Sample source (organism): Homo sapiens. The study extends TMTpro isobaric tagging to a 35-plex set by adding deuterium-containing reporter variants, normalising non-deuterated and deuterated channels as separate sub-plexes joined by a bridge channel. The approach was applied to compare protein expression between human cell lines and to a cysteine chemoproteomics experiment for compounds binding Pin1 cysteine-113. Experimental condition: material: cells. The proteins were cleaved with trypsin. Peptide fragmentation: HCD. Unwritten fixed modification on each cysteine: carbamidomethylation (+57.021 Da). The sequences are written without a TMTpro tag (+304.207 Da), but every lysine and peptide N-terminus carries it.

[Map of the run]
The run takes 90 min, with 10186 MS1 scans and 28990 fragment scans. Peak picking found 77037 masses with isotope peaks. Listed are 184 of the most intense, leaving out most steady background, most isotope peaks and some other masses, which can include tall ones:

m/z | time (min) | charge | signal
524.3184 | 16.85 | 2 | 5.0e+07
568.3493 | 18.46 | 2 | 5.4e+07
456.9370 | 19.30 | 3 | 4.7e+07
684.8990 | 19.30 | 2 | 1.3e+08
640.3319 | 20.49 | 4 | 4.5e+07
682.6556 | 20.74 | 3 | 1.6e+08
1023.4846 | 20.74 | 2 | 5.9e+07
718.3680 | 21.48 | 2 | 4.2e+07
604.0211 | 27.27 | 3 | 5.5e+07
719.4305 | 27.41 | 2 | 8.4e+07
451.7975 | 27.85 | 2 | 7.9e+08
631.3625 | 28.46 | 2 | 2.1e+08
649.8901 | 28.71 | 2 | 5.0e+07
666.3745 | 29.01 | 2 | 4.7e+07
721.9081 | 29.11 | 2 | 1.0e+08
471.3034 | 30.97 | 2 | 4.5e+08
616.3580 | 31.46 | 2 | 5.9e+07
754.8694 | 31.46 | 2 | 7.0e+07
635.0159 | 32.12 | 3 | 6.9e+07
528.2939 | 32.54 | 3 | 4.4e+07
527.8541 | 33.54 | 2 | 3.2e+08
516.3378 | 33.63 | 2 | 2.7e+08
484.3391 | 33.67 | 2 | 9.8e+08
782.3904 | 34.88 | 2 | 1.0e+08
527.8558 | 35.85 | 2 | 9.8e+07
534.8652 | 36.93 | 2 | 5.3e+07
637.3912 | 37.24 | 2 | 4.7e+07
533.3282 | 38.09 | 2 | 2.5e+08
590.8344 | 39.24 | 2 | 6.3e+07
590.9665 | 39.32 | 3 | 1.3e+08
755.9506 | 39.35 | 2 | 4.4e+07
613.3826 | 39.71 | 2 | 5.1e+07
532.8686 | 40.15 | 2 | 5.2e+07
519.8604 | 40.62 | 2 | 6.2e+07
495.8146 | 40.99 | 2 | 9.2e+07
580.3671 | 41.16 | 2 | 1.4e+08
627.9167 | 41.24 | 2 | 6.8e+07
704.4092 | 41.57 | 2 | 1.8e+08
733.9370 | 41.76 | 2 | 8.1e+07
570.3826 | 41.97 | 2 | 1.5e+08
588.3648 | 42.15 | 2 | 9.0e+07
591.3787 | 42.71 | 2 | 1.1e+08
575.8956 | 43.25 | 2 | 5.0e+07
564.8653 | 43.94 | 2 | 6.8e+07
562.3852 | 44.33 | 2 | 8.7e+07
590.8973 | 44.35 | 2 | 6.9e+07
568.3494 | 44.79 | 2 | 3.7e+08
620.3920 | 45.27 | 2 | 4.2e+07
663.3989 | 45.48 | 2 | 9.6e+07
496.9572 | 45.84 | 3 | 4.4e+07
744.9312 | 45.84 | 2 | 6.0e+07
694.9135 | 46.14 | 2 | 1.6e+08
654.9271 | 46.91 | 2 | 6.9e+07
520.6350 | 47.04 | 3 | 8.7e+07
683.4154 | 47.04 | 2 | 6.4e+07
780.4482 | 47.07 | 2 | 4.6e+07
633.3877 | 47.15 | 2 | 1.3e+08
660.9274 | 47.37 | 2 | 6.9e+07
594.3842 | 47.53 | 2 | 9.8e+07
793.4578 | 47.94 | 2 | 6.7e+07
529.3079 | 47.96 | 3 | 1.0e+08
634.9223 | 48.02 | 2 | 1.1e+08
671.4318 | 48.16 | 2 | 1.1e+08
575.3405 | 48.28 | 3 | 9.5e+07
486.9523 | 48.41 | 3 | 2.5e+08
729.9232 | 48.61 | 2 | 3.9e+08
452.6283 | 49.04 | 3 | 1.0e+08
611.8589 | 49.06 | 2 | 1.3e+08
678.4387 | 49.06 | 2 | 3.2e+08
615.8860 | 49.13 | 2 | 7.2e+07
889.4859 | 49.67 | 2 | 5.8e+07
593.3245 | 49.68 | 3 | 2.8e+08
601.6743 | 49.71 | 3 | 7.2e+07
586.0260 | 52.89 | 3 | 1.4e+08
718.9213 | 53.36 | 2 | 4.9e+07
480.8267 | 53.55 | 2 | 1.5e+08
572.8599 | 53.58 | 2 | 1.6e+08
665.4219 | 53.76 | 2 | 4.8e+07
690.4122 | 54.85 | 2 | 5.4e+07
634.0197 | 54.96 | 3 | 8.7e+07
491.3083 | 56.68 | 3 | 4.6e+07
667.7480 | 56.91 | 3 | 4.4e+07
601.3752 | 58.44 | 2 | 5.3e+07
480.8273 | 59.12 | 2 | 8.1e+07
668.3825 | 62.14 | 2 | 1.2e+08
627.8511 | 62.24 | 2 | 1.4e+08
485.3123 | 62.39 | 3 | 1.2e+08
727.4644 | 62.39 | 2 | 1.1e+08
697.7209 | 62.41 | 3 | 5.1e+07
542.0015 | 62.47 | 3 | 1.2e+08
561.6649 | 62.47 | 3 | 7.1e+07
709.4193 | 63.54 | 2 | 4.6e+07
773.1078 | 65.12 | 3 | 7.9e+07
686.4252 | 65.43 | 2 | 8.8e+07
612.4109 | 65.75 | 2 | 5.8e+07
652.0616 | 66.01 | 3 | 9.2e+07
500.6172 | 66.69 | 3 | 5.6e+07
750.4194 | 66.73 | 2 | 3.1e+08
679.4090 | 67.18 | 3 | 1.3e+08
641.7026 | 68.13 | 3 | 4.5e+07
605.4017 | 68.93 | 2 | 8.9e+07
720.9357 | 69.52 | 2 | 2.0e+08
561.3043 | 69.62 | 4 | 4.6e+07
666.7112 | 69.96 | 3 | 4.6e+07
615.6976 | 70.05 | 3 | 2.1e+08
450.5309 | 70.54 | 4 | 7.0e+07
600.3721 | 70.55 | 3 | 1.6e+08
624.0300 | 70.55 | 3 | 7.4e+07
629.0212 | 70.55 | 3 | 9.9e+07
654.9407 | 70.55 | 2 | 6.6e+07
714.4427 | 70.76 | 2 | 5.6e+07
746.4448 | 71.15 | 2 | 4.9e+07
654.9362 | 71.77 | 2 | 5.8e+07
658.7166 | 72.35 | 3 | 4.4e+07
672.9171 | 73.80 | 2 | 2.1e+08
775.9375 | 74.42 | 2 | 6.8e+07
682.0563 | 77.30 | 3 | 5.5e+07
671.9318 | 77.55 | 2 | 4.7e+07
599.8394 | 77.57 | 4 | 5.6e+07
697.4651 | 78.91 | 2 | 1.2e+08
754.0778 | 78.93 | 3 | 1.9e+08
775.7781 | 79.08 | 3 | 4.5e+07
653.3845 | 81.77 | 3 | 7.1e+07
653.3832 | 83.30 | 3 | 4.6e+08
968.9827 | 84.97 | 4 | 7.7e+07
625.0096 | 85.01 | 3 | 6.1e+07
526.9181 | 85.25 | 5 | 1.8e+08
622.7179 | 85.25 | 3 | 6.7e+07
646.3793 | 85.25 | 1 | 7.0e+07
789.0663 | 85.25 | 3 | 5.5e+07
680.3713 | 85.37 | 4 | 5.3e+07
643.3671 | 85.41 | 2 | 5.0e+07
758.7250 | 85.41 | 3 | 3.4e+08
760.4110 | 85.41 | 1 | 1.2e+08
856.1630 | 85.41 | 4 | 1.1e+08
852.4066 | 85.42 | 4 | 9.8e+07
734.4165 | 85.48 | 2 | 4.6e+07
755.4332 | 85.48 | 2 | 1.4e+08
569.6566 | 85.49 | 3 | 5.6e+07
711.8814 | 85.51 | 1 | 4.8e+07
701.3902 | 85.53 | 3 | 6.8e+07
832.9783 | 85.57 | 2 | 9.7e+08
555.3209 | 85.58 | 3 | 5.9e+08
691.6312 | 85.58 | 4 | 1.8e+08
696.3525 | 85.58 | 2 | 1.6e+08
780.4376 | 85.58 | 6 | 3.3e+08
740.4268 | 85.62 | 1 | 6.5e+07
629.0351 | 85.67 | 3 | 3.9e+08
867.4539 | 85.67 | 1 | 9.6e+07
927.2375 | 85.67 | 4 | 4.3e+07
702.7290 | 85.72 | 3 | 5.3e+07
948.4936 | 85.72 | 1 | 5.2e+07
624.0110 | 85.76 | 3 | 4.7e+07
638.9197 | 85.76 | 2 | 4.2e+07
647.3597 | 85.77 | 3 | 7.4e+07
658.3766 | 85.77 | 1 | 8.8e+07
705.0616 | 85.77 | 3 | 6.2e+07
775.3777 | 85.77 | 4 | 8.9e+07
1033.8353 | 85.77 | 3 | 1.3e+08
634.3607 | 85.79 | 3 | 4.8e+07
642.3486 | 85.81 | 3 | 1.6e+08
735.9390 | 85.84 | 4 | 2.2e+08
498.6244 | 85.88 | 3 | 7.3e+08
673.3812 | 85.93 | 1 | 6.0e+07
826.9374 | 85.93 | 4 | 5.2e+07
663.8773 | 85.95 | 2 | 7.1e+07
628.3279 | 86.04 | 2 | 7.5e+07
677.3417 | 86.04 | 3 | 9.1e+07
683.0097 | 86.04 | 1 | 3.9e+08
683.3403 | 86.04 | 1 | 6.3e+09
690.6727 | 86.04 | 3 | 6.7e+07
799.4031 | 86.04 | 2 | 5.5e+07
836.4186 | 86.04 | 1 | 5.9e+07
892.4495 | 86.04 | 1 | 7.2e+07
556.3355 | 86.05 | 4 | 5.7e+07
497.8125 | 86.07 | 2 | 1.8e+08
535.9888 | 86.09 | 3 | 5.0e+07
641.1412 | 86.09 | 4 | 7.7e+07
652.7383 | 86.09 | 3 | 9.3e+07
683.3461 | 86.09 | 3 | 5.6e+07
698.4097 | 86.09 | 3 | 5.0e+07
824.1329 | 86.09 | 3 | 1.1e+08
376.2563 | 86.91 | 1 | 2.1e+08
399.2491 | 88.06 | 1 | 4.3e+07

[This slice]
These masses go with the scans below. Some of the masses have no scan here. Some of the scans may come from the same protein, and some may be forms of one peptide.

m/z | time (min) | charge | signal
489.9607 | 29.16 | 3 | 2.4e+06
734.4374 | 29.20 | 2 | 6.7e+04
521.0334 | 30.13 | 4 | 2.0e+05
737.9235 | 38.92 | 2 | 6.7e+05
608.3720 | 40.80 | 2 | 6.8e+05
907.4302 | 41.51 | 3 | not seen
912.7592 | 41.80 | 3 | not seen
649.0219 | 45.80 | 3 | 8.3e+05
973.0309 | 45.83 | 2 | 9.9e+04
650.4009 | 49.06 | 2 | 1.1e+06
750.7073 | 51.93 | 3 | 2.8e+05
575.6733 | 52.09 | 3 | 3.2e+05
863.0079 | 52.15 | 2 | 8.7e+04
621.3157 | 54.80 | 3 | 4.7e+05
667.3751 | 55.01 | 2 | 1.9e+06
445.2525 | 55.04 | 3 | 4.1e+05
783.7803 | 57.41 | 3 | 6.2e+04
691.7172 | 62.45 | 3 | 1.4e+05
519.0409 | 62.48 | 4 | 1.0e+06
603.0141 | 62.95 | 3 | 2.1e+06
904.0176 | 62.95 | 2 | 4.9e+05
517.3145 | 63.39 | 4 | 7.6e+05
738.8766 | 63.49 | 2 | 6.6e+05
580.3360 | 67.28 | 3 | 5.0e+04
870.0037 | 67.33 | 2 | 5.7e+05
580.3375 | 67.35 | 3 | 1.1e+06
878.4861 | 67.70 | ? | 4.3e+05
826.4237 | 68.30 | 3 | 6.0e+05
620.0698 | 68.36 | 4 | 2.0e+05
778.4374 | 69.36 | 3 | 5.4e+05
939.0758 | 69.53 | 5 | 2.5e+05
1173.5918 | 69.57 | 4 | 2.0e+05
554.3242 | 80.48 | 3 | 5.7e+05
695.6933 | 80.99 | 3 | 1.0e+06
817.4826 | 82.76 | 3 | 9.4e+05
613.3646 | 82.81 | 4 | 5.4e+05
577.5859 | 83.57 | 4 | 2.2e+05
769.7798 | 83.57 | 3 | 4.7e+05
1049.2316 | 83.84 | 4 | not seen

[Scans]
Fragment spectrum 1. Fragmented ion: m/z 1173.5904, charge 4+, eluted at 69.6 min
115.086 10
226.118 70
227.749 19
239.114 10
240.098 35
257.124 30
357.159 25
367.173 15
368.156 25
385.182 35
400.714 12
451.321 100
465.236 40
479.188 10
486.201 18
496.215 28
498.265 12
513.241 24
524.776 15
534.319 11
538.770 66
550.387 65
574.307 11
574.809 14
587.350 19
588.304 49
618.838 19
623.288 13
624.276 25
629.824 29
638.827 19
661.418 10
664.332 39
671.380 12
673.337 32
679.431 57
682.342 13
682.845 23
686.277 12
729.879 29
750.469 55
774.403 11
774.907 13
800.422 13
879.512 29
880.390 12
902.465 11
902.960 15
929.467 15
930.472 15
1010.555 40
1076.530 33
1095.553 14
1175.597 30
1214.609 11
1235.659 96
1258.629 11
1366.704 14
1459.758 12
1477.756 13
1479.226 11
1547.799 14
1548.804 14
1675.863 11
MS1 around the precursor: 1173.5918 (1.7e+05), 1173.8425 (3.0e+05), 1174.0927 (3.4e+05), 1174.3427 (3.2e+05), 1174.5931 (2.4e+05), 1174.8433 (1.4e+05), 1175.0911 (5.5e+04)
Best candidate: TQHEEFVTSLAQQQQQQQQQQQQLQMPQMEAEVK
Chance of being right: 99%
Runners-up: nothing close
Protein: Calcium homeostasis endoplasmic reticulum protein (CHERP, Q8IWX8)
Fragment matches: 226.12: int(PQ); 257.12: int(QQ); 357.16: int(QMP); 385.18: int(QQQ); 400.71: b4++; 451.32: y1; 465.24: b5++; 486.20: int(PQME); 498.27: int(QQQL); 513.24: int(QQQQ); 534.32: b2; 538.77: b6++; 550.39: y2; 588.30: b7++; 629.82: b8-H2O++; 638.83: b8++; 661.42: y3-H2O; 671.38: b3; 673.34: b9-H2O++; 679.43: y3; 682.34: b9++; 686.28: int(PQMEAE); 729.88: b10-H2O++; 750.47: y4; 774.40: b11++; 774.91: b11++ iso1; 800.42: b4; 879.51: y5; 902.47: b13++; 902.96: b13++ iso1; 929.47: b5; 930.47: b5 iso1; 1010.56: y6; 1076.53: b6; 1175.60: b7; 1235.66: y8; 1258.63: b8-H2O; 1366.70: y9; 1547.80: b11; 1548.80: b11 iso1; 1675.86: b12

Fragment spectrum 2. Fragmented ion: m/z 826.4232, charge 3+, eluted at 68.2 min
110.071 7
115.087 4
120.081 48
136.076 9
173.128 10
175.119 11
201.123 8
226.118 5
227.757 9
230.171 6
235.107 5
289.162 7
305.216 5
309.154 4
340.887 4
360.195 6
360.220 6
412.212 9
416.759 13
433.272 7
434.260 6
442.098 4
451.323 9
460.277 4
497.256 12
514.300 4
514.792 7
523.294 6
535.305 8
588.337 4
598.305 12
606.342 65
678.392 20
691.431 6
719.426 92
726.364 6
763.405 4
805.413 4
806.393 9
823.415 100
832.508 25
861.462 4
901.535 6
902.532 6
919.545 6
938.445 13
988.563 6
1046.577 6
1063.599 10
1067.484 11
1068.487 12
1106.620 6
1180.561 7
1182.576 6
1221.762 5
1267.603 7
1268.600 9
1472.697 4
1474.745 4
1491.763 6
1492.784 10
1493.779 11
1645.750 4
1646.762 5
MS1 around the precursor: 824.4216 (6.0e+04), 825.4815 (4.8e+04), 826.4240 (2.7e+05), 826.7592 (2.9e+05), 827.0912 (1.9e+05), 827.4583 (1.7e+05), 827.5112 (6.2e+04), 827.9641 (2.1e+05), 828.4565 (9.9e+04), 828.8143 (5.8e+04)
Best candidate: ETALLSSGFSLEDPQTHANR
Chance of being right: 99%
Runners-up: nothing close
Protein: Heat shock protein HSP 90-alpha (HSP90AA1, P07900)
Fragment matches: 110.07: imm H; 120.08: imm F; 173.13: int(LS-CO); 175.12: y1; 201.12: int(LS); 226.12: int(PQ); 235.11: int(FS); 289.16: y2; 305.22: whole tag; 360.20: y3; 412.21: y7++; 434.26: b1; 497.26: y4; 535.31: b2; 588.34: b3-H2O; 598.31: y5; 606.34: b3; 691.43: a4; 719.43: b4; 726.36: y6; 805.41: y7-H2O; 806.39: y7-NH3; 823.42: y7; 832.51: b5; 901.54: b6-H2O; 902.53: b6-H2O iso1; 919.55: b6; 938.45: y8; 988.56: b7-H2O; 1063.60: b8; 1067.48: y9; 1068.49: y9 iso1; 1180.56: y10; 1267.60: y11; 1268.60: y11 iso1; 1645.75: y15; 1646.76: y15 iso1

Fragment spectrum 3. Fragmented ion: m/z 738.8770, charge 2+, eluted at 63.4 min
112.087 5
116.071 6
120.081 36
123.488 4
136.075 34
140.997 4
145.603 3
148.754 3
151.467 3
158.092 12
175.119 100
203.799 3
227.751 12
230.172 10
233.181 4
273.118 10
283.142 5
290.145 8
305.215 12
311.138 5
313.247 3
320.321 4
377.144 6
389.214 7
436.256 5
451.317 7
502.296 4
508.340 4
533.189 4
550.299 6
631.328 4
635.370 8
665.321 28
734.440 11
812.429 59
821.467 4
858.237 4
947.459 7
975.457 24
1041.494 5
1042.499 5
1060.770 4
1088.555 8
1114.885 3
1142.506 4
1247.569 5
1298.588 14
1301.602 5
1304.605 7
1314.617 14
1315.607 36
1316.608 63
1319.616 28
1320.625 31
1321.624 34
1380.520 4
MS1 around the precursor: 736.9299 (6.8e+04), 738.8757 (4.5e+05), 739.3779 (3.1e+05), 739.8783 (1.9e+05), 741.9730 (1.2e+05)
Best candidate: MNDFYIVDR
Chance of being right: 99%
Runners-up: nothing close
Protein: Anoctamin-6 (ANO6, Q4KMQ2)
Fragment matches: 112.09: imm R-NH3; 120.08: imm F; 136.08: imm Y; 158.09: y1-NH3; 175.12: y1; 273.12: y2-NH3; 283.14: int(FY-CO); 290.15: y2; 305.22: whole tag; 311.14: int(FY); 377.14: int(NDF); 389.21: y3; 436.26: b1; 502.30: y4; 550.30: b2; 665.32: b3; 812.43: y6; 947.46: a5; 975.46: b5; 1041.49: y8; 1042.50: y8 iso1; 1088.56: b6

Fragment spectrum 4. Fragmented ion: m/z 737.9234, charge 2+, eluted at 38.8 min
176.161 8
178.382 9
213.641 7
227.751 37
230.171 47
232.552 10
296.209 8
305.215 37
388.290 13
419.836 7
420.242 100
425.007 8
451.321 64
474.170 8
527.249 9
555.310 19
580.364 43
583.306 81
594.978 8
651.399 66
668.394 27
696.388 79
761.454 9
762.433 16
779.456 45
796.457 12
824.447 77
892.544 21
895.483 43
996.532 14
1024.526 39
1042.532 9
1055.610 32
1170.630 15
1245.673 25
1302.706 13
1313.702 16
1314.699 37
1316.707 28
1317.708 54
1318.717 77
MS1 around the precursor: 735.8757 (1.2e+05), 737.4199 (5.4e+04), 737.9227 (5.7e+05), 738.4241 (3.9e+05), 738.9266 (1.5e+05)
Best candidate: DYLQAEK
Chance of being right: 99%
Runners-up: nothing close
Protein: Superkiller complex protein 3 (SKIC3, Q6PGP7)
Fragment matches: 305.22: whole tag; 420.24: b1; 451.32: y1; 555.31: a2; 580.36: y2; 583.31: b2; 651.40: y3; 668.39: a3; 696.39: b3; 761.45: y4-H2O; 762.43: y4-NH3; 779.46: y4; 796.46: a4; 824.45: b4; 892.54: y5; 895.48: b5; 996.53: a6; 1024.53: b6; 1055.61: y6

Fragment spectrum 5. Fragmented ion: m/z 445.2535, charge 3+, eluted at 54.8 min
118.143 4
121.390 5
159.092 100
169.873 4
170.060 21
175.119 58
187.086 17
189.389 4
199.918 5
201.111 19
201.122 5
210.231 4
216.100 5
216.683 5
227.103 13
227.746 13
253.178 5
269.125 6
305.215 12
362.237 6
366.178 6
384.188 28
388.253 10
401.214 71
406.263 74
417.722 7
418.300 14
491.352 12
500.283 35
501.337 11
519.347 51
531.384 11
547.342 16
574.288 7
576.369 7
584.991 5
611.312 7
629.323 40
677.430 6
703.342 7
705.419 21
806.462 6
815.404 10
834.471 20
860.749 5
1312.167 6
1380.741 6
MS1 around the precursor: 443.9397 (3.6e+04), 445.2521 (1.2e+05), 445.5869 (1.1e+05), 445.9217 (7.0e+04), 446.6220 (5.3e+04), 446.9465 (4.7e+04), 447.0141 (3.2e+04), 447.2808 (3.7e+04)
Best candidate: TIWEVPER
Chance of being right: 99%
Runners-up: nothing close
Protein: Mitogen-activated protein kinase 14 (MAPK14, Q16539)
Fragment matches: 159.09: imm W; 175.12: y1; 201.11: y3++; 227.10: int(PE); 305.22: whole tag; 384.19: y3-NH3; 401.21: y3; 406.26: b1; 491.35: a2; 500.28: y4; 501.34: b2-H2O; 519.35: b2; 611.31: y5-H2O; 629.32: y5; 677.43: a3; 705.42: b3; 815.40: y6; 834.47: b4

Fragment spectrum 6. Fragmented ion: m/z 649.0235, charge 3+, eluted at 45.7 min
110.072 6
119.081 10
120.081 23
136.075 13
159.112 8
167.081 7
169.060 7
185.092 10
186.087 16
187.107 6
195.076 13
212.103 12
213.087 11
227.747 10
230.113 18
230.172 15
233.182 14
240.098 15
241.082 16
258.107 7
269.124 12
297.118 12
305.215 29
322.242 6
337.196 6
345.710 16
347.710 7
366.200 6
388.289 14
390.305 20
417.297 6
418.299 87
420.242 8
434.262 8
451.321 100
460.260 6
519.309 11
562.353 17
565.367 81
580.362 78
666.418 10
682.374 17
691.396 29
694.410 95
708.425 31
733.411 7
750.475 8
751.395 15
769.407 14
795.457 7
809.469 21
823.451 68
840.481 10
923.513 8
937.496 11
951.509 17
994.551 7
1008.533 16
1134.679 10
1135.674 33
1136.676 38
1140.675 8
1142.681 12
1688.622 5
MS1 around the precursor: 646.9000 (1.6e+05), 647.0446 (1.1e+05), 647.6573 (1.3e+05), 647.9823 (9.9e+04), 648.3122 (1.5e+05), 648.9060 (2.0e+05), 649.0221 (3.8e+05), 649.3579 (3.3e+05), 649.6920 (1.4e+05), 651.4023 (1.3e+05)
Best candidate: IFEEQGQTQEK
Chance of being right: 99%
Runners-up: nothing close
Protein: Phosphatidylinositol 3-kinase regulatory subunit beta (PIK3R2, O00459)
Fragment matches: 120.08: imm F; 186.09: int(QG); 212.10: int(QT-H2O); 230.11: int(QT); 240.10: int(EQ-H2O); 258.11: int(EQ); 305.22: whole tag; 345.71: y3-H2O++; 390.31: a1; 418.30: b1; 451.32: y1; 460.26: y5-H2O++; 562.35: y2-H2O; 565.37: b2; 580.36: y2; 666.42: a3; 691.40: y3-NH3; 694.41: b3; 708.43: y3; 795.46: a4; 809.47: y4; 823.45: b4; 923.51: a5; 951.51: b5; 994.55: y6; 1008.53: b6

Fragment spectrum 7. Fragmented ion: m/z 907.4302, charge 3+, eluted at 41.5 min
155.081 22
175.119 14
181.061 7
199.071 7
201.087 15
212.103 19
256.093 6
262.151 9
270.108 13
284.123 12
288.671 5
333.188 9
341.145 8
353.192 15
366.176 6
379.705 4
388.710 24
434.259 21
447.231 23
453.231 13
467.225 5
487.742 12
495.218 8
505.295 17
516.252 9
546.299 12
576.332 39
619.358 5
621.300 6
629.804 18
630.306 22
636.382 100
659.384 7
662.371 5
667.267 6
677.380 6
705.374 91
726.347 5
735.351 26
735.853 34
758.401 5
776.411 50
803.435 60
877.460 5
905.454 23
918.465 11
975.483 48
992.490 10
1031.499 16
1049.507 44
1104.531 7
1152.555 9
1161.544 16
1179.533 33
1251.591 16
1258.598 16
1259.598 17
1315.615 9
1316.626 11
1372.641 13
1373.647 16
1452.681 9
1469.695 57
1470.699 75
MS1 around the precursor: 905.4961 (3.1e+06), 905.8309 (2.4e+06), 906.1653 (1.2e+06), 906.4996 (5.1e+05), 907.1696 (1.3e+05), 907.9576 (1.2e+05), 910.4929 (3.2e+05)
Best candidate: EAAEAESGMAPGGPGEGDGSLVNASR
Chance of being right: 99%
Runners-up: nothing close
Protein: Isoform 2 of ATP-dependent RNA helicase DHX30 (DHX30, Q7L2E3-2)
Fragment matches: 155.08: int(PG); 175.12: y1; 201.09: int(AE); 212.10: int(PGG); 262.15: y2; 284.12: int(PGE); 333.19: y3; 341.15: int(GPGE); 366.18: int(PGGPG); 434.26: b1; 447.23: y4; 495.22: int(PGGPGE); 505.30: b2; 546.30: y5; 576.33: b3; 629.80: y13++; 630.31: y13++ iso1; 659.38: y6; 677.38: a4; 705.37: b4; 726.35: y16-H2O++; 735.35: y16++; 735.85: y16++ iso1; 758.40: b5-H2O; 776.41: b5; 803.44: y8; 877.46: a6; 905.45: b6; 918.47: y9; 975.48: y10; 992.49: b7; 1031.50: b8-H2O; 1049.51: b8; 1104.53: y11; 1161.54: y12; 1251.59: b10; 1258.60: y13; 1259.60: y13 iso1; 1315.62: y14; 1316.63: y14 iso1; 1372.64: y15; 1373.65: y15 iso1; 1452.68: y16-NH3; 1469.70: y16; 1470.70: y16 iso1

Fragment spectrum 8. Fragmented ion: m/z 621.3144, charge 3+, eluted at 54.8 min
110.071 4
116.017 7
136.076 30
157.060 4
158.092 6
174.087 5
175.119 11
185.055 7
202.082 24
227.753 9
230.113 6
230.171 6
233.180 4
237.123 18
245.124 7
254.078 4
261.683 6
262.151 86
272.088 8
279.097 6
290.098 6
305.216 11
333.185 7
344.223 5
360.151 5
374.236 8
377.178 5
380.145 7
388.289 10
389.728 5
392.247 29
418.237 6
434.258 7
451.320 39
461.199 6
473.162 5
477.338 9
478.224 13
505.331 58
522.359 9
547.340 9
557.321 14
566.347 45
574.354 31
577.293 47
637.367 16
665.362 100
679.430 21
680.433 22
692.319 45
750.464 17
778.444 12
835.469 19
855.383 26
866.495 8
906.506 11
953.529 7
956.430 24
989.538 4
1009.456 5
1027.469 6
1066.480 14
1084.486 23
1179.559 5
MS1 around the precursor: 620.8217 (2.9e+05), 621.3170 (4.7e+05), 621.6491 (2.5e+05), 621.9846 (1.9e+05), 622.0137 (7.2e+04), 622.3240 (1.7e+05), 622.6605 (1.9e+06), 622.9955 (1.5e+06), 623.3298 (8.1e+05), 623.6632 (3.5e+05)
Best candidate: SLCIGATYDVTDSR
Chance of being right: 99%
Runners-up: nothing close
Protein: Pescadillo homolog (PES1, O00541)
Fragment matches: 136.08: imm Y; 158.09: y1-NH3; 175.12: y1; 230.11: int(GAT); 245.12: y2-NH3; 262.15: y2; 279.10: int(YD); 305.22: whole tag; 360.15: y3-NH3; 377.18: y3; 380.15: int(TYD); 392.25: b1; 461.20: y4-NH3; 477.34: a2; 478.22: y4; 505.33: b2; 577.29: y5; 637.37: a3; 665.36: b3; 692.32: y6; 778.44: b4; 835.47: b5; 855.38: y7; 906.51: b6; 956.43: y8; 989.54: b7-H2O; 1009.46: y9-H2O; 1027.47: y9; 1066.48: y10-H2O; 1084.49: y10; 1179.56: y11-H2O

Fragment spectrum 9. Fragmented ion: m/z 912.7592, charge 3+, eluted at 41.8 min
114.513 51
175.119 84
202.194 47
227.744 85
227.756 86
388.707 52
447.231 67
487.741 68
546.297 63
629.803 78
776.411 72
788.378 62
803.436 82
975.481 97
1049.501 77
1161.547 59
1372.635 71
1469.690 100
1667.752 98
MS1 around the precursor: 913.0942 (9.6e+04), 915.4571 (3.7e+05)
Compared with scan 7, this peptide measures about 15.99 Da heavier. Recurring here: scan 7's y4, y5, y8, y10, y12, y13++, y15 and y16.
Best candidate: EAAEAESGM(ox)APGGPGEGDGSLVNASR
Chance of being right: 90%
Runners-up: nothing close
Protein: Isoform 2 of ATP-dependent RNA helicase DHX30 (DHX30, Q7L2E3-2)
Fragment matches: 175.12: y1; 447.23: y4; 546.30: y5; 629.80: y13++; 776.41: b5; 803.44: y8; 975.48: y10; 1049.50: b8; 1161.55: y12; 1372.64: y15; 1469.69: y16

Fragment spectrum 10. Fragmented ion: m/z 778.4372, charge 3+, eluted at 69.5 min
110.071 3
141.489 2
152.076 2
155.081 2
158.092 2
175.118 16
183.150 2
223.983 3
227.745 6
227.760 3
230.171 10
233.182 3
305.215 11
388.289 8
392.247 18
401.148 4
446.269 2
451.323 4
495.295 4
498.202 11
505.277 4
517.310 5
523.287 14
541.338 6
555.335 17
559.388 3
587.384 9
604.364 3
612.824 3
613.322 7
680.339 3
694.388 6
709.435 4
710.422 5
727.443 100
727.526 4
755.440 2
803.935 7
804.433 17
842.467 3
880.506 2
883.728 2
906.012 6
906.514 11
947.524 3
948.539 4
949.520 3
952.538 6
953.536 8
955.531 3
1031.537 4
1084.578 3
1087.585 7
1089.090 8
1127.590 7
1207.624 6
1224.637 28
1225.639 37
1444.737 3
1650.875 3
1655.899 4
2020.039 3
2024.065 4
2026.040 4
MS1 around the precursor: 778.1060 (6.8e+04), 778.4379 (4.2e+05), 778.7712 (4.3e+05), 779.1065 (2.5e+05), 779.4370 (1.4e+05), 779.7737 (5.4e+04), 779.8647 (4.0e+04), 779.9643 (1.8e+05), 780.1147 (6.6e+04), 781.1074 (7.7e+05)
Best candidate: SMPGKPPGMDPIASALR
Chance of being right: 99%
Runners-up: nothing close
Protein: Isoform 3 of Transducin-like enhancer protein 3 (TLE3, Q04726-3) (or a close relative)
Fragment matches: 155.08: int(PG); 158.09: y1-NH3; 175.12: y1; 305.22: whole tag; 392.25: b1; 401.15: int(PGMD); 446.27: y4; 495.30: a2; 498.20: int(PPGMD); 505.28: b2-H2O; 517.31: y5; 523.29: b2; 555.34: b5++; 587.38: int(PGK); 612.82: y12++; 709.44: y7-H2O; 710.42: y7-NH3; 727.44: y7; 803.94: b10++; 842.47: y8; 906.01: y15++; 906.51: y15++ iso1; 1127.59: y11; 1207.62: y12-NH3; 1224.64: y12; 1225.64: y12 iso1

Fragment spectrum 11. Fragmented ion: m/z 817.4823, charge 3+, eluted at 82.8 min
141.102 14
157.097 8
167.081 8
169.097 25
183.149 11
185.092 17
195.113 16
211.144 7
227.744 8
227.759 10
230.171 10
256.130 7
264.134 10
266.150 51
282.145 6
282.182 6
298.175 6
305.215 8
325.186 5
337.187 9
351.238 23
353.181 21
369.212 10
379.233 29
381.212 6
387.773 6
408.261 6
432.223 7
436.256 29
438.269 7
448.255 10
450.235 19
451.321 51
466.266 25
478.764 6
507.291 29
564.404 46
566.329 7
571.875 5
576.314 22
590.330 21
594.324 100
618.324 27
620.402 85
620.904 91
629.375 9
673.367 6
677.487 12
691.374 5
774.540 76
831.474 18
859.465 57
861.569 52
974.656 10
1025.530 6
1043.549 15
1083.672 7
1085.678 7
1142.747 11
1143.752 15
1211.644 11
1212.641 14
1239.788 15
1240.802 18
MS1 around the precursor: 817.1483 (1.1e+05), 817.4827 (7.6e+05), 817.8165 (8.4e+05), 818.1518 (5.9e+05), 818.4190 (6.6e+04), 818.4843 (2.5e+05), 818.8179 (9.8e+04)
Best candidate: MASPPAPSPAPPAISPIIK
Chance of being right: 99%
Runners-up: nothing close
Protein: Cdc42 effector protein 1 (CDC42EP1, Q00587)
Fragment matches: 141.10: int(PA-CO); 157.10: int(SP-CO); 167.08: int(SP-H2O); 169.10: int(PA); 183.15: int(PI-CO); 185.09: int(SP); 195.11: int(PP); 211.14: int(PI); 256.13: int(ASP); 264.13: int(SPP-H2O); 266.15: int(PPA); 282.15: int(SPP); 282.18: int(PAI); 298.18: int(ISP); 305.22: whole tag; 337.19: int(APPA); 353.18: int(ASPP); 369.21: int(PAIS); 379.23: int(PPAI); 387.77: y4++; 408.26: a1; 436.26: b1; 450.24: int(PPAPS); 451.32: y1; 466.27: int(PPAIS); 507.29: b2; 564.40: y2; 566.33: a3; 571.88: y8++; 576.31: b3-H2O; 594.32: b3; 620.40: y9++; 620.90: y9++ iso1; 673.37: b4-H2O; 677.49: y3; 691.37: b4; 774.54: y4; 831.47: a6; 859.47: b6; 861.57: y5; 974.66: y6; 1025.53: b8-H2O; 1043.55: b8; 1142.75: y8; 1143.75: y8 iso1; 1211.64: b10; 1212.64: b10 iso1; 1239.79: y9; 1240.80: y9 iso1

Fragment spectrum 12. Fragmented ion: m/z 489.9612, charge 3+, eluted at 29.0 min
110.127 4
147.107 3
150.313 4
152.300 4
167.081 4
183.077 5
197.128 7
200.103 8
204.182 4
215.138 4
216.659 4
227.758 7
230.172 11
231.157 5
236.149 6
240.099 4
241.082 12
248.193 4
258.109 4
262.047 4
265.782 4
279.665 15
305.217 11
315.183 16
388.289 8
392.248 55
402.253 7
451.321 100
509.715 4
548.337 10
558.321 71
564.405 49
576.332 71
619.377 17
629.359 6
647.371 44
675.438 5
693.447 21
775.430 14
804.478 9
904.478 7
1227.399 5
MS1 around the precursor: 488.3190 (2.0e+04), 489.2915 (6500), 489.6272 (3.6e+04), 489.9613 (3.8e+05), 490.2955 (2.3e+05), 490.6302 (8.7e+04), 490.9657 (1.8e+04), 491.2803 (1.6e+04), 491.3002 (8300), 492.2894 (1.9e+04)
Best candidate: SPSAQELK
Chance of being right: 99%
Runners-up: nothing close
Protein: E3 ubiquitin-protein ligase CHIP (STUB1, Q9UNE7) (or a close relative)
Fragment matches: 200.10: int(AQ); 240.10: int(QE-H2O); 258.11: int(QE); 305.22: whole tag; 392.25: b1; 402.25: y4-H2O++; 451.32: y1; 548.34: a3; 558.32: b3-H2O; 564.41: y2; 576.33: b3; 619.38: a4; 629.36: b4-H2O; 647.37: b4; 675.44: y3-H2O; 693.45: y3; 775.43: b5; 804.48: y4-NH3; 904.48: b6

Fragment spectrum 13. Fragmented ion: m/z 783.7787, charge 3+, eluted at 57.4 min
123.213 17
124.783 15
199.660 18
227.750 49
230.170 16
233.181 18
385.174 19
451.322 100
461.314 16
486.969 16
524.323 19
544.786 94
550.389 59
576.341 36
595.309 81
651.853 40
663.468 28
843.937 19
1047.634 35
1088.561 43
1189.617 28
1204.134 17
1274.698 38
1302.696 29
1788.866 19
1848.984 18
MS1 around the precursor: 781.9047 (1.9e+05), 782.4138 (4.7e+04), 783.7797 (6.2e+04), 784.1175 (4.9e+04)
Best candidate: RDPGSVGDTIPSAELVK
Chance of being right: 99%
Runners-up: nothing close
Protein: Proteasome activator complex subunit 4 (PSME4, Q14997)
Fragment matches: 385.17: int(PSAE); 451.32: y1; 461.31: b1; 524.32: y7++; 544.79: b8++; 550.39: y2; 576.34: b2; 595.31: b9++; 651.85: b10++; 663.47: y3; 843.94: b14++; 1047.63: y7; 1088.56: b8; 1189.62: b9; 1274.70: a10; 1302.70: b10

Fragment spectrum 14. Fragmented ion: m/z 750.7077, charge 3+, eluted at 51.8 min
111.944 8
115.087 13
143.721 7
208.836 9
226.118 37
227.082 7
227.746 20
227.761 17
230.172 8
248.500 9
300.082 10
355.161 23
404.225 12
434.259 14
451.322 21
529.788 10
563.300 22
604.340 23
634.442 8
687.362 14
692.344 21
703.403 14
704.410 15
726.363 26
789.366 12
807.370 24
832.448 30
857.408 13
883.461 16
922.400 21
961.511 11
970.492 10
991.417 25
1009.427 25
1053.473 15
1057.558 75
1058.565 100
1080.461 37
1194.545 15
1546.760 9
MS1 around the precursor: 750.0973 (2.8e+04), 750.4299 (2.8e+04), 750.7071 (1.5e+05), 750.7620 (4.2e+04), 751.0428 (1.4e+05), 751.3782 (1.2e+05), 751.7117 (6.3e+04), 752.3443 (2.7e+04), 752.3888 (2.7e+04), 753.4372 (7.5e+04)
Best candidate: EEEDDSALPQEVSIAASR
Chance of being right: 99%
Runners-up: nothing close
Protein: E3 ubiquitin-protein ligase ZFP91 (ZFP91, Q96JP5)
Fragment matches: 226.12: int(PQ); 355.16: int(PQE); 404.23: y4; 434.26: b1; 563.30: b2; 604.34: y6; 692.34: b3; 703.40: y7; 789.37: b4-H2O; 807.37: b4; 832.45: y8; 922.40: b5; 991.42: b6-H2O; 1009.43: b6; 1057.56: y10; 1080.46: b7

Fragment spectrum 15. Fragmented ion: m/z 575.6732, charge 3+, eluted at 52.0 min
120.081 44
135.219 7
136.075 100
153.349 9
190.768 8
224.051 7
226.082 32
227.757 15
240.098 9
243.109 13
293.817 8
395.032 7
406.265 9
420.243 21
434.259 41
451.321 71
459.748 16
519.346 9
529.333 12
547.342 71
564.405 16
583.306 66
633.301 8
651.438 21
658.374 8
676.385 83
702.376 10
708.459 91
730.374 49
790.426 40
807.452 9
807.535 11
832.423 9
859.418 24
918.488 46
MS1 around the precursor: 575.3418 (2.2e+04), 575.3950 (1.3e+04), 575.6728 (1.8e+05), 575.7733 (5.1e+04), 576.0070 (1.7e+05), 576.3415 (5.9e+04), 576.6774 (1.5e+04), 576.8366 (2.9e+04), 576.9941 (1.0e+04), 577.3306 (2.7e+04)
Best candidate: ELENQVGSLK
Chance of being right: 99%
Runners-up: nothing close
Protein: Sarcolemmal membrane-associated protein (SLMAP, Q14BN4)
Fragment matches: 243.11: int(NQ); 406.27: a1; 434.26: b1; 451.32: y1; 519.35: a2; 529.33: b2-H2O; 547.34: b2; 564.41: y2; 651.44: y3; 658.37: b3-H2O; 676.39: b3; 708.46: y4; 790.43: b4; 807.54: y5; 918.49: b5

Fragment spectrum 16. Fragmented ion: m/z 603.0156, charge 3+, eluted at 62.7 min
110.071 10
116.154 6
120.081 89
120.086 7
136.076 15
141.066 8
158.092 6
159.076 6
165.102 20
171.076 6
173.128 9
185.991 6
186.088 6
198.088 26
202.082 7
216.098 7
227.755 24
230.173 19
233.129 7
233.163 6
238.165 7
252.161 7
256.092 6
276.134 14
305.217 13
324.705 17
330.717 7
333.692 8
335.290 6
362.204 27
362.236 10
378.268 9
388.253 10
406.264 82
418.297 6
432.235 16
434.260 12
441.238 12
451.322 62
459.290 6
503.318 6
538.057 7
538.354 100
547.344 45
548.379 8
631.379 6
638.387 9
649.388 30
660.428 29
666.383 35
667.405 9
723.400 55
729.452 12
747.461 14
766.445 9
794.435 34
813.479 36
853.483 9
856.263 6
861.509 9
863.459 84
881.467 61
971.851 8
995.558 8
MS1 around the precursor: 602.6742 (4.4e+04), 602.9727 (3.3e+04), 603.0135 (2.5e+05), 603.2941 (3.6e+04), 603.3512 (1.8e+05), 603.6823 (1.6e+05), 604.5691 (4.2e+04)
Best candidate: TPYGASIFQSK
Chance of being right: 99%
Runners-up: nothing close
Protein: Isoform 3 of Transducin-like enhancer protein 3 (TLE3, Q04726-3) (or a close relative)
Fragment matches: 120.08: imm F; 136.08: imm Y; 141.07: int(AS-H2O); 159.08: int(AS); 198.09: int(QS-H2O); 216.10: int(QS); 276.13: int(FQ); 305.22: whole tag; 324.71: y3-H2O++; 378.27: a1; 406.26: b1; 451.32: y1; 503.32: b2; 538.35: y2; 638.39: a3; 649.39: y3-NH3; 666.38: b3; 723.40: b4; 766.45: a5; 794.44: b5; 813.48: y4; 853.48: a6; 863.46: b6-H2O; 881.47: b6

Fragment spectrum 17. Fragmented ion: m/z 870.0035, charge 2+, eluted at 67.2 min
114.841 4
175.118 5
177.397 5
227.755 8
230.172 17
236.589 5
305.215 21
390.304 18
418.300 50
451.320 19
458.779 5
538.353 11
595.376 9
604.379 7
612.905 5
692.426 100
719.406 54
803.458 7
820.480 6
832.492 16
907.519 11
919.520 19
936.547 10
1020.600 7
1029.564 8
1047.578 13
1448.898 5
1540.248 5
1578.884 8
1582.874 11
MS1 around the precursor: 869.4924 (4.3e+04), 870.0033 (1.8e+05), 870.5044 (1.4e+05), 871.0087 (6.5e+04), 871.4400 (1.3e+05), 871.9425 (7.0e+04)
Best candidate: IWDISQPGSK
Chance of being right: 99%
Runners-up: nothing close
Protein: Isoform 3 of Transducin-like enhancer protein 3 (TLE3, Q04726-3) (or a close relative)
Fragment matches: 305.22: whole tag; 390.30: a1; 418.30: b1; 451.32: y1; 538.35: y2; 595.38: y3; 604.38: b2; 692.43: y4; 719.41: b3; 803.46: y5-NH3; 820.48: y5; 832.49: b4; 907.52: y6; 919.52: b5; 1020.60: y7; 1029.56: b6-H2O; 1047.58: b6

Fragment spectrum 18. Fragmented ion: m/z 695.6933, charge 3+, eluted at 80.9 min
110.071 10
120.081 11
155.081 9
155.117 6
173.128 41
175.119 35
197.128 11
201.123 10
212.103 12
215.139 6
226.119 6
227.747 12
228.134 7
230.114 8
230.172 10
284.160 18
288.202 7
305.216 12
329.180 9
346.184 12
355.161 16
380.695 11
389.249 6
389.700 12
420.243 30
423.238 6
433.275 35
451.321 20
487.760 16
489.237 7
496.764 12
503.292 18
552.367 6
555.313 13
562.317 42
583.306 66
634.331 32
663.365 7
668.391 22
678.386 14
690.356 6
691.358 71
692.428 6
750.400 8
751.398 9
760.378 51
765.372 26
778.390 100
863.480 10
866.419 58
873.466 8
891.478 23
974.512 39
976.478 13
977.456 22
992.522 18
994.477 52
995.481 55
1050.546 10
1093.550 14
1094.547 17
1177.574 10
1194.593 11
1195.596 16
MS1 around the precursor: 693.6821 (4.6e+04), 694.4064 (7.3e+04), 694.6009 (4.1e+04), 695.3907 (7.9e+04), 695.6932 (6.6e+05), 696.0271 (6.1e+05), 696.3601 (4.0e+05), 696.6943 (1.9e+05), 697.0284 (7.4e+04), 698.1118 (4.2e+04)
Best candidate: QEESITVQTMMNTLR
Chance of being right: 99%
Runners-up: nothing close
Protein: Secernin-1 (SCRN1, Q12765)
Fragment matches: 173.13: int(SI-CO); 175.12: y1; 197.13: int(IT-H2O); 201.12: int(SI); 212.10: int(QT-H2O); 215.14: int(IT); 228.13: int(VQ); 230.11: int(QT); 288.20: y2; 305.22: whole tag; 329.18: int(TVQ); 389.25: y3; 433.28: b1; 489.24: y8-NH3++; 503.29: y4; 562.32: b2; 634.33: y5; 663.37: a3; 691.36: b3; 760.38: b4-H2O; 765.37: y6; 778.39: b4; 863.48: a5; 866.42: y7; 873.47: b5-H2O; 891.48: b5; 974.51: b6-H2O; 976.48: y8-H2O; 977.46: y8-NH3; 992.52: b6; 994.48: y8; 995.48: y8 iso1; 1093.55: y9; 1094.55: y9 iso1; 1177.57: y10-NH3; 1194.59: y10

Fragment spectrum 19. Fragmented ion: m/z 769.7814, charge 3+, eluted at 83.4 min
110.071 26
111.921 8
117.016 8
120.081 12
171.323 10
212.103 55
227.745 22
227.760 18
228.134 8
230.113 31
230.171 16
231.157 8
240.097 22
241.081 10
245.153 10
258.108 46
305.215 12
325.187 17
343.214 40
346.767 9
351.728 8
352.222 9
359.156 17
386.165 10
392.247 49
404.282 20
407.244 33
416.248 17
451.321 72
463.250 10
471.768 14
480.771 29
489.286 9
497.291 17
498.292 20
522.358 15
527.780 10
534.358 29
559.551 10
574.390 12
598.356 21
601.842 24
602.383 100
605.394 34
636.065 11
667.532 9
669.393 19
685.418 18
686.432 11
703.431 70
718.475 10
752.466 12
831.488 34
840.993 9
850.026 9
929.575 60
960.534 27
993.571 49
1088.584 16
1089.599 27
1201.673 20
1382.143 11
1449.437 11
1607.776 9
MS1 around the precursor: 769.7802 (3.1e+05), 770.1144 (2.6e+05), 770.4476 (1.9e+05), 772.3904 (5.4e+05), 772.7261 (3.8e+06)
Best candidate: SPLTQEQLIPNLAM(ox)K
Chance of being right: 99%
Runners-up: nothing close
Protein: E3 ubiquitin-protein ligase CHIP (STUB1, Q9UNE7)
Fragment matches: 305.22: whole tag; 325.19: int(IPN); 359.16: int(TQE); 386.17: int(QEQ); 392.25: b1; 451.32: y1; 497.29: y6++; 534.36: y2-CH4SO; 574.39: a3; 598.36: y2; 602.38: b3; 605.39: y3-CH4SO; 669.39: y3; 685.42: b4-H2O; 703.43: b4; 718.48: y4-CH4SO; 831.49: b5; 929.58: y6-CH4SO; 960.53: b6; 993.57: y6; 1088.58: b7; 1201.67: b8

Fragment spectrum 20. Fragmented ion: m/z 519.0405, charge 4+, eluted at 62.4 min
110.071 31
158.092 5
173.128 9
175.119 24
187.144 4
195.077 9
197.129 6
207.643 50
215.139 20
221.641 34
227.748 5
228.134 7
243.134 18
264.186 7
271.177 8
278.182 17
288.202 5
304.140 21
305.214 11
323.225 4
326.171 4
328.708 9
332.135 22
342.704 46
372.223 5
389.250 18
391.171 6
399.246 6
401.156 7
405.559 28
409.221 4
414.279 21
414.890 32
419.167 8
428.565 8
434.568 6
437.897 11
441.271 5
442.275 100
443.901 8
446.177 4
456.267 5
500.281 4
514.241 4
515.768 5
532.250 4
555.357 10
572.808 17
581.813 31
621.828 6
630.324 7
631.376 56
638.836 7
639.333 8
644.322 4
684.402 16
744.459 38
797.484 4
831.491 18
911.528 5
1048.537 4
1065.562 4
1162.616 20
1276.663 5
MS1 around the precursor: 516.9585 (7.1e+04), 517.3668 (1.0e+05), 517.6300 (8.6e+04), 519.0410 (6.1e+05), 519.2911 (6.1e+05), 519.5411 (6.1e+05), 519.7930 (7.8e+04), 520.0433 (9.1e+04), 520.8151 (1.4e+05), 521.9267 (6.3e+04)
Best candidate: HLEINPD(-h2o)HSIIETLR
Chance of being right: 85%
Runners-up: nothing close
Protein: Heat shock protein HSP 90-alpha (HSP90AA1, P07900)
Fragment matches: 110.07: imm H; 158.09: y1-NH3; 175.12: y1; 187.14: int(TL-CO); 195.08: int(PD(-h2o)); 197.13: int(TL-H2O); 215.14: int(TL); 221.64: b1++; 228.13: int(IN); 243.13: int(LE); 271.18: y2-NH3; 278.18: b2++; 288.20: y2; 305.21: whole tag; 332.14: int(PD(-h2o)H); 342.70: b3++; 372.22: y3-NH3; 389.25: y3; 399.25: b4++; 414.28: a1; 414.89: b8+++; 419.17: int(PD(-h2o)HS); 442.28: b1; 443.90: b9+++; 446.18: int(NPD(-h2o)H); 456.27: b5++; 500.28: y4-H2O; 532.25: int(PD(-h2o)HSI); 555.36: b2; 572.81: y10-H2O++; 581.81: y10++; 621.83: b8++; 630.32: y11-NH3++; 631.38: y5; 638.84: y11++; 639.33: y11++ iso1; 684.40: b3; 744.46: y6; 797.48: b4; 831.49: y7; 911.53: b5; 1048.54: y9-NH3; 1065.56: y9; 1162.62: y10; 1276.66: y11

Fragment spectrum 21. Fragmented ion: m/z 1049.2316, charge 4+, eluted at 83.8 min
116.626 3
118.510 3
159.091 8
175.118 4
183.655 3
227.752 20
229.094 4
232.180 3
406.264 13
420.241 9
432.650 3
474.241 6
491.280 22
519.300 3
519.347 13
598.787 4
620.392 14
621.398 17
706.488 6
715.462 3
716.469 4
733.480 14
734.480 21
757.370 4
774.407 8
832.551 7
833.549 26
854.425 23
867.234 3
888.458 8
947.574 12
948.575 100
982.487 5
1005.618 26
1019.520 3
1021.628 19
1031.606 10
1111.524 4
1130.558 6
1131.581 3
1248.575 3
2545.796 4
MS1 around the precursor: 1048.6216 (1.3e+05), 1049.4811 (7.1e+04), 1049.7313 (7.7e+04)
Best candidate: DAPWNNQPDAAWNSQFEGPWNSQHEQPPWGGGQR selected as M+1
Chance of being right: 85%
Runners-up: nothing close
Protein: Calcium homeostasis endoplasmic reticulum protein (CHERP, Q8IWX8)
Fragment matches: 159.09: imm W; 175.12: y1; 420.24: b1; 474.24: y5; 491.28: b2; 757.37: y7; 774.41: b4; 854.43: y8; 888.46: b5; 982.49: y9; 1111.52: y10; 1130.56: b7; 1248.58: y11

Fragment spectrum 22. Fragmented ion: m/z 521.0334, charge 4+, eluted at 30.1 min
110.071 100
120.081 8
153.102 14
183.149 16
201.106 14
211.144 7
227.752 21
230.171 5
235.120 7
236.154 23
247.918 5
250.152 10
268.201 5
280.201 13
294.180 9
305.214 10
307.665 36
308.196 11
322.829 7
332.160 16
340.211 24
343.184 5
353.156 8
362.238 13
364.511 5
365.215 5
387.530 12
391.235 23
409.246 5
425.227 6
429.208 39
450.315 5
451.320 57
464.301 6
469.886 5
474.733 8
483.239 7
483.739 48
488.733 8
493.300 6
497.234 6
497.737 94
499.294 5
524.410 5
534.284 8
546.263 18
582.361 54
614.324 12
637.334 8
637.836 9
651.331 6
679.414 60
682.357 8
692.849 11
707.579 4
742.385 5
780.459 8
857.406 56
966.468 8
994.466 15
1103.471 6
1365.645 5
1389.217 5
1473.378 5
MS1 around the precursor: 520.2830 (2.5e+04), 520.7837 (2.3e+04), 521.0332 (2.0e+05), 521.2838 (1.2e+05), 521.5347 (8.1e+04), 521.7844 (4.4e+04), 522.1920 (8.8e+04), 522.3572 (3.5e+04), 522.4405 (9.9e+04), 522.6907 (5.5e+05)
Best candidate: GHDAGDHPPITPMK
Chance of being right: 99%
Runners-up: nothing close
Protein: DNA topoisomerase 3-beta-1 (TOP3B, O95985)
Fragment matches: 110.07: imm H; 183.15: int(PI-CO); 211.14: int(PI); 235.12: int(HP); 250.15: b2++; 305.21: whole tag; 307.67: b3++; 308.20: int(PPI); 332.16: b7+++; 340.21: y3++; 343.18: b4++; 362.24: b1; 364.51: b8+++; 409.25: int(PPIT); 429.21: b6++; 451.32: y1; 488.73: b7-H2O++; 497.74: b7++; 499.29: b2; 546.26: b8++; 582.36: y2; 614.32: b3; 637.33: int(PPITPM); 651.33: b10++; 679.41: y3; 692.85: b11-H2O++; 742.39: b5; 780.46: y4; 857.41: b6; 966.47: a7; 994.47: b7

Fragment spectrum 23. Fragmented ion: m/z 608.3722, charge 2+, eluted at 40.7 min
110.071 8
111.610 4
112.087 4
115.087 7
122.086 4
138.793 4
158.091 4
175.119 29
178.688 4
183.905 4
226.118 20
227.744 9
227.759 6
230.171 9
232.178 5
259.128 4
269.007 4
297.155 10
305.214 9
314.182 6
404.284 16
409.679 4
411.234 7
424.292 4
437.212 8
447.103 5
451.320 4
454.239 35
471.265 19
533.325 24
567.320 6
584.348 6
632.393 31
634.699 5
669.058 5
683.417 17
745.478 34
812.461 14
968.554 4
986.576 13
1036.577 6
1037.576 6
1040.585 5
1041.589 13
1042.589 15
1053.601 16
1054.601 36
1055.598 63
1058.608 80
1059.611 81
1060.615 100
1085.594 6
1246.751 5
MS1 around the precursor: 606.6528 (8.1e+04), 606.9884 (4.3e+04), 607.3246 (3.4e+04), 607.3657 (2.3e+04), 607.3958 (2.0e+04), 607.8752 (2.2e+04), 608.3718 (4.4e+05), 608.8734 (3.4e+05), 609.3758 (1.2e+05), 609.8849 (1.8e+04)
Best candidate: VEVLPQAR
Chance of being right: 99%
Runners-up: nothing close
Protein: Cdc42 effector protein 1 (CDC42EP1, Q00587)
Fragment matches: 112.09: imm R-NH3; 158.09: y1-NH3; 175.12: y1; 297.16: int(PQA); 305.21: whole tag; 404.28: b1; 454.24: y4-NH3; 471.27: y4; 533.33: b2; 567.32: y5-NH3; 584.35: y5; 632.39: b3; 683.42: y6; 745.48: b4; 812.46: y7

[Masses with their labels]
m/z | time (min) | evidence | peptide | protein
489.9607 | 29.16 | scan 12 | SPSAQELK | STUB1 (or a close relative)
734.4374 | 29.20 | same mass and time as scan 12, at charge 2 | SPSAQELK | STUB1 (or a close relative)
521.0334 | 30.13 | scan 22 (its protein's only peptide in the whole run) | GHDAGDHPPITPMK | TOP3B (rests on one peptide)
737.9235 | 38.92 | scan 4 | DYLQAEK | SKIC3
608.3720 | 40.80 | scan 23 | VEVLPQAR | CDC42EP1
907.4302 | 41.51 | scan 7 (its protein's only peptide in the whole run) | EAAEAESGMAPGGPGEGDGSLVNASR | DHX30 (rests on one peptide)
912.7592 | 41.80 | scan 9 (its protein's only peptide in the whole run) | EAAEAESGM(ox)APGGPGEGDGSLVNASR | DHX30 (rests on one peptide)
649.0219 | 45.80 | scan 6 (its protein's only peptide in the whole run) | IFEEQGQTQEK | PIK3R2 (rests on one peptide)
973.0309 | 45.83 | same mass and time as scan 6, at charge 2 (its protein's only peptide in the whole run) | IFEEQGQTQEK | PIK3R2 (rests on one peptide)
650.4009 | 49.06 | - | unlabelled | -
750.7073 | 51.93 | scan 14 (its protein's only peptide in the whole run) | EEEDDSALPQEVSIAASR | ZFP91 (rests on one peptide)
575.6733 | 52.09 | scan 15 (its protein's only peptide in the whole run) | ELENQVGSLK | SLMAP (rests on one peptide)
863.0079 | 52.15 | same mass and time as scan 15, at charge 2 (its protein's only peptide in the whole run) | ELENQVGSLK | SLMAP (rests on one peptide)
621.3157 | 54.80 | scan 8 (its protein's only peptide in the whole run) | SLCIGATYDVTDSR | PES1 (rests on one peptide)
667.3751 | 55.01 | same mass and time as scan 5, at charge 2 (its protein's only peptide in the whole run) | TIWEVPER | MAPK14 (rests on one peptide)
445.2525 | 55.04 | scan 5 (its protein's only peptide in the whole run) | TIWEVPER | MAPK14 (rests on one peptide)
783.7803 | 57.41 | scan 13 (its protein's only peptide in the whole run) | RDPGSVGDTIPSAELVK | PSME4 (rests on one peptide)
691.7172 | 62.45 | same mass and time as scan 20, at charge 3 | HLEINPD(-h2o)HSIIETLR | HSP90AA1
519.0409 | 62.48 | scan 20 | HLEINPD(-h2o)HSIIETLR | HSP90AA1
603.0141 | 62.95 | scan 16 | TPYGASIFQSK | TLE3 (or a close relative)
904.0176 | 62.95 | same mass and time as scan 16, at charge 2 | TPYGASIFQSK | TLE3 (or a close relative)
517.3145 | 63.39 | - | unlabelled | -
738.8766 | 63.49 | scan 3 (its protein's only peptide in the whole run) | MNDFYIVDR | ANO6 (rests on one peptide)
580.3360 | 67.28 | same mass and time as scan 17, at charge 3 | IWDISQPGSK | TLE3 (or a close relative)
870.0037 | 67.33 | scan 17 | IWDISQPGSK | TLE3 (or a close relative)
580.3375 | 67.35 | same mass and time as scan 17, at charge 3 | IWDISQPGSK | TLE3 (or a close relative)
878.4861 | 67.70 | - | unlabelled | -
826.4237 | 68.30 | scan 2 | ETALLSSGFSLEDPQTHANR | HSP90AA1
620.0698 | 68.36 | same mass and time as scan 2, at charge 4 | ETALLSSGFSLEDPQTHANR | HSP90AA1
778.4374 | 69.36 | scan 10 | SMPGKPPGMDPIASALR | TLE3 (or a close relative)
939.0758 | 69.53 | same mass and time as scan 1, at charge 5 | TQHEEFVTSLAQQQQQQQQQQQQLQMPQMEAEVK | CHERP
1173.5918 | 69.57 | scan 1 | TQHEEFVTSLAQQQQQQQQQQQQLQMPQMEAEVK | CHERP
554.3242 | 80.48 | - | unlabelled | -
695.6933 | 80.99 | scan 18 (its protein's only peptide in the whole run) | QEESITVQTMMNTLR | SCRN1 (rests on one peptide)
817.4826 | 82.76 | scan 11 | MASPPAPSPAPPAISPIIK | CDC42EP1
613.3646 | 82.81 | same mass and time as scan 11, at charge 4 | MASPPAPSPAPPAISPIIK | CDC42EP1
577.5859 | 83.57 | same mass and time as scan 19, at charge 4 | SPLTQEQLIPNLAM(ox)K | STUB1
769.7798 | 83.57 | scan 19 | SPLTQEQLIPNLAM(ox)K | STUB1
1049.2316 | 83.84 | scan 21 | DAPWNNQPDAAWNSQFEGPWNSQHEQPPWGGGQR selected as M+1 | CHERP

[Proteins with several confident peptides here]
- Scans 1 and 21: 2 peptides of Calcium homeostasis endoplasmic reticulum protein (CHERP, Q8IWX8). These scans cover residues 319-352 and 477-510 of its 916 residues.
- Scans 2 and 20: 2 peptides of Heat shock protein HSP 90-alpha (HSP90AA1, P07900). These scans cover residues 633-647 and 668-687 of its 732 residues.
- Scans 10, 16 and 17: 3 peptides of Isoform 3 of Transducin-like enhancer protein 3 (TLE3, Q04726-3). These scans cover residues 339-355, 503-512 and 721-731 of its 764 residues. Each could also come from a close relative.
- Scans 11 and 23: 2 peptides of Cdc42 effector protein 1 (CDC42EP1, Q00587). These scans cover residues 99-117 and 341-348 of its 391 residues.
- Scans 12 and 19: 2 peptides of E3 ubiquitin-protein ligase CHIP (STUB1, Q9UNE7). These scans cover residues 23-30 and 273-287 of its 303 residues. 1 of the peptides could also come from a close relative.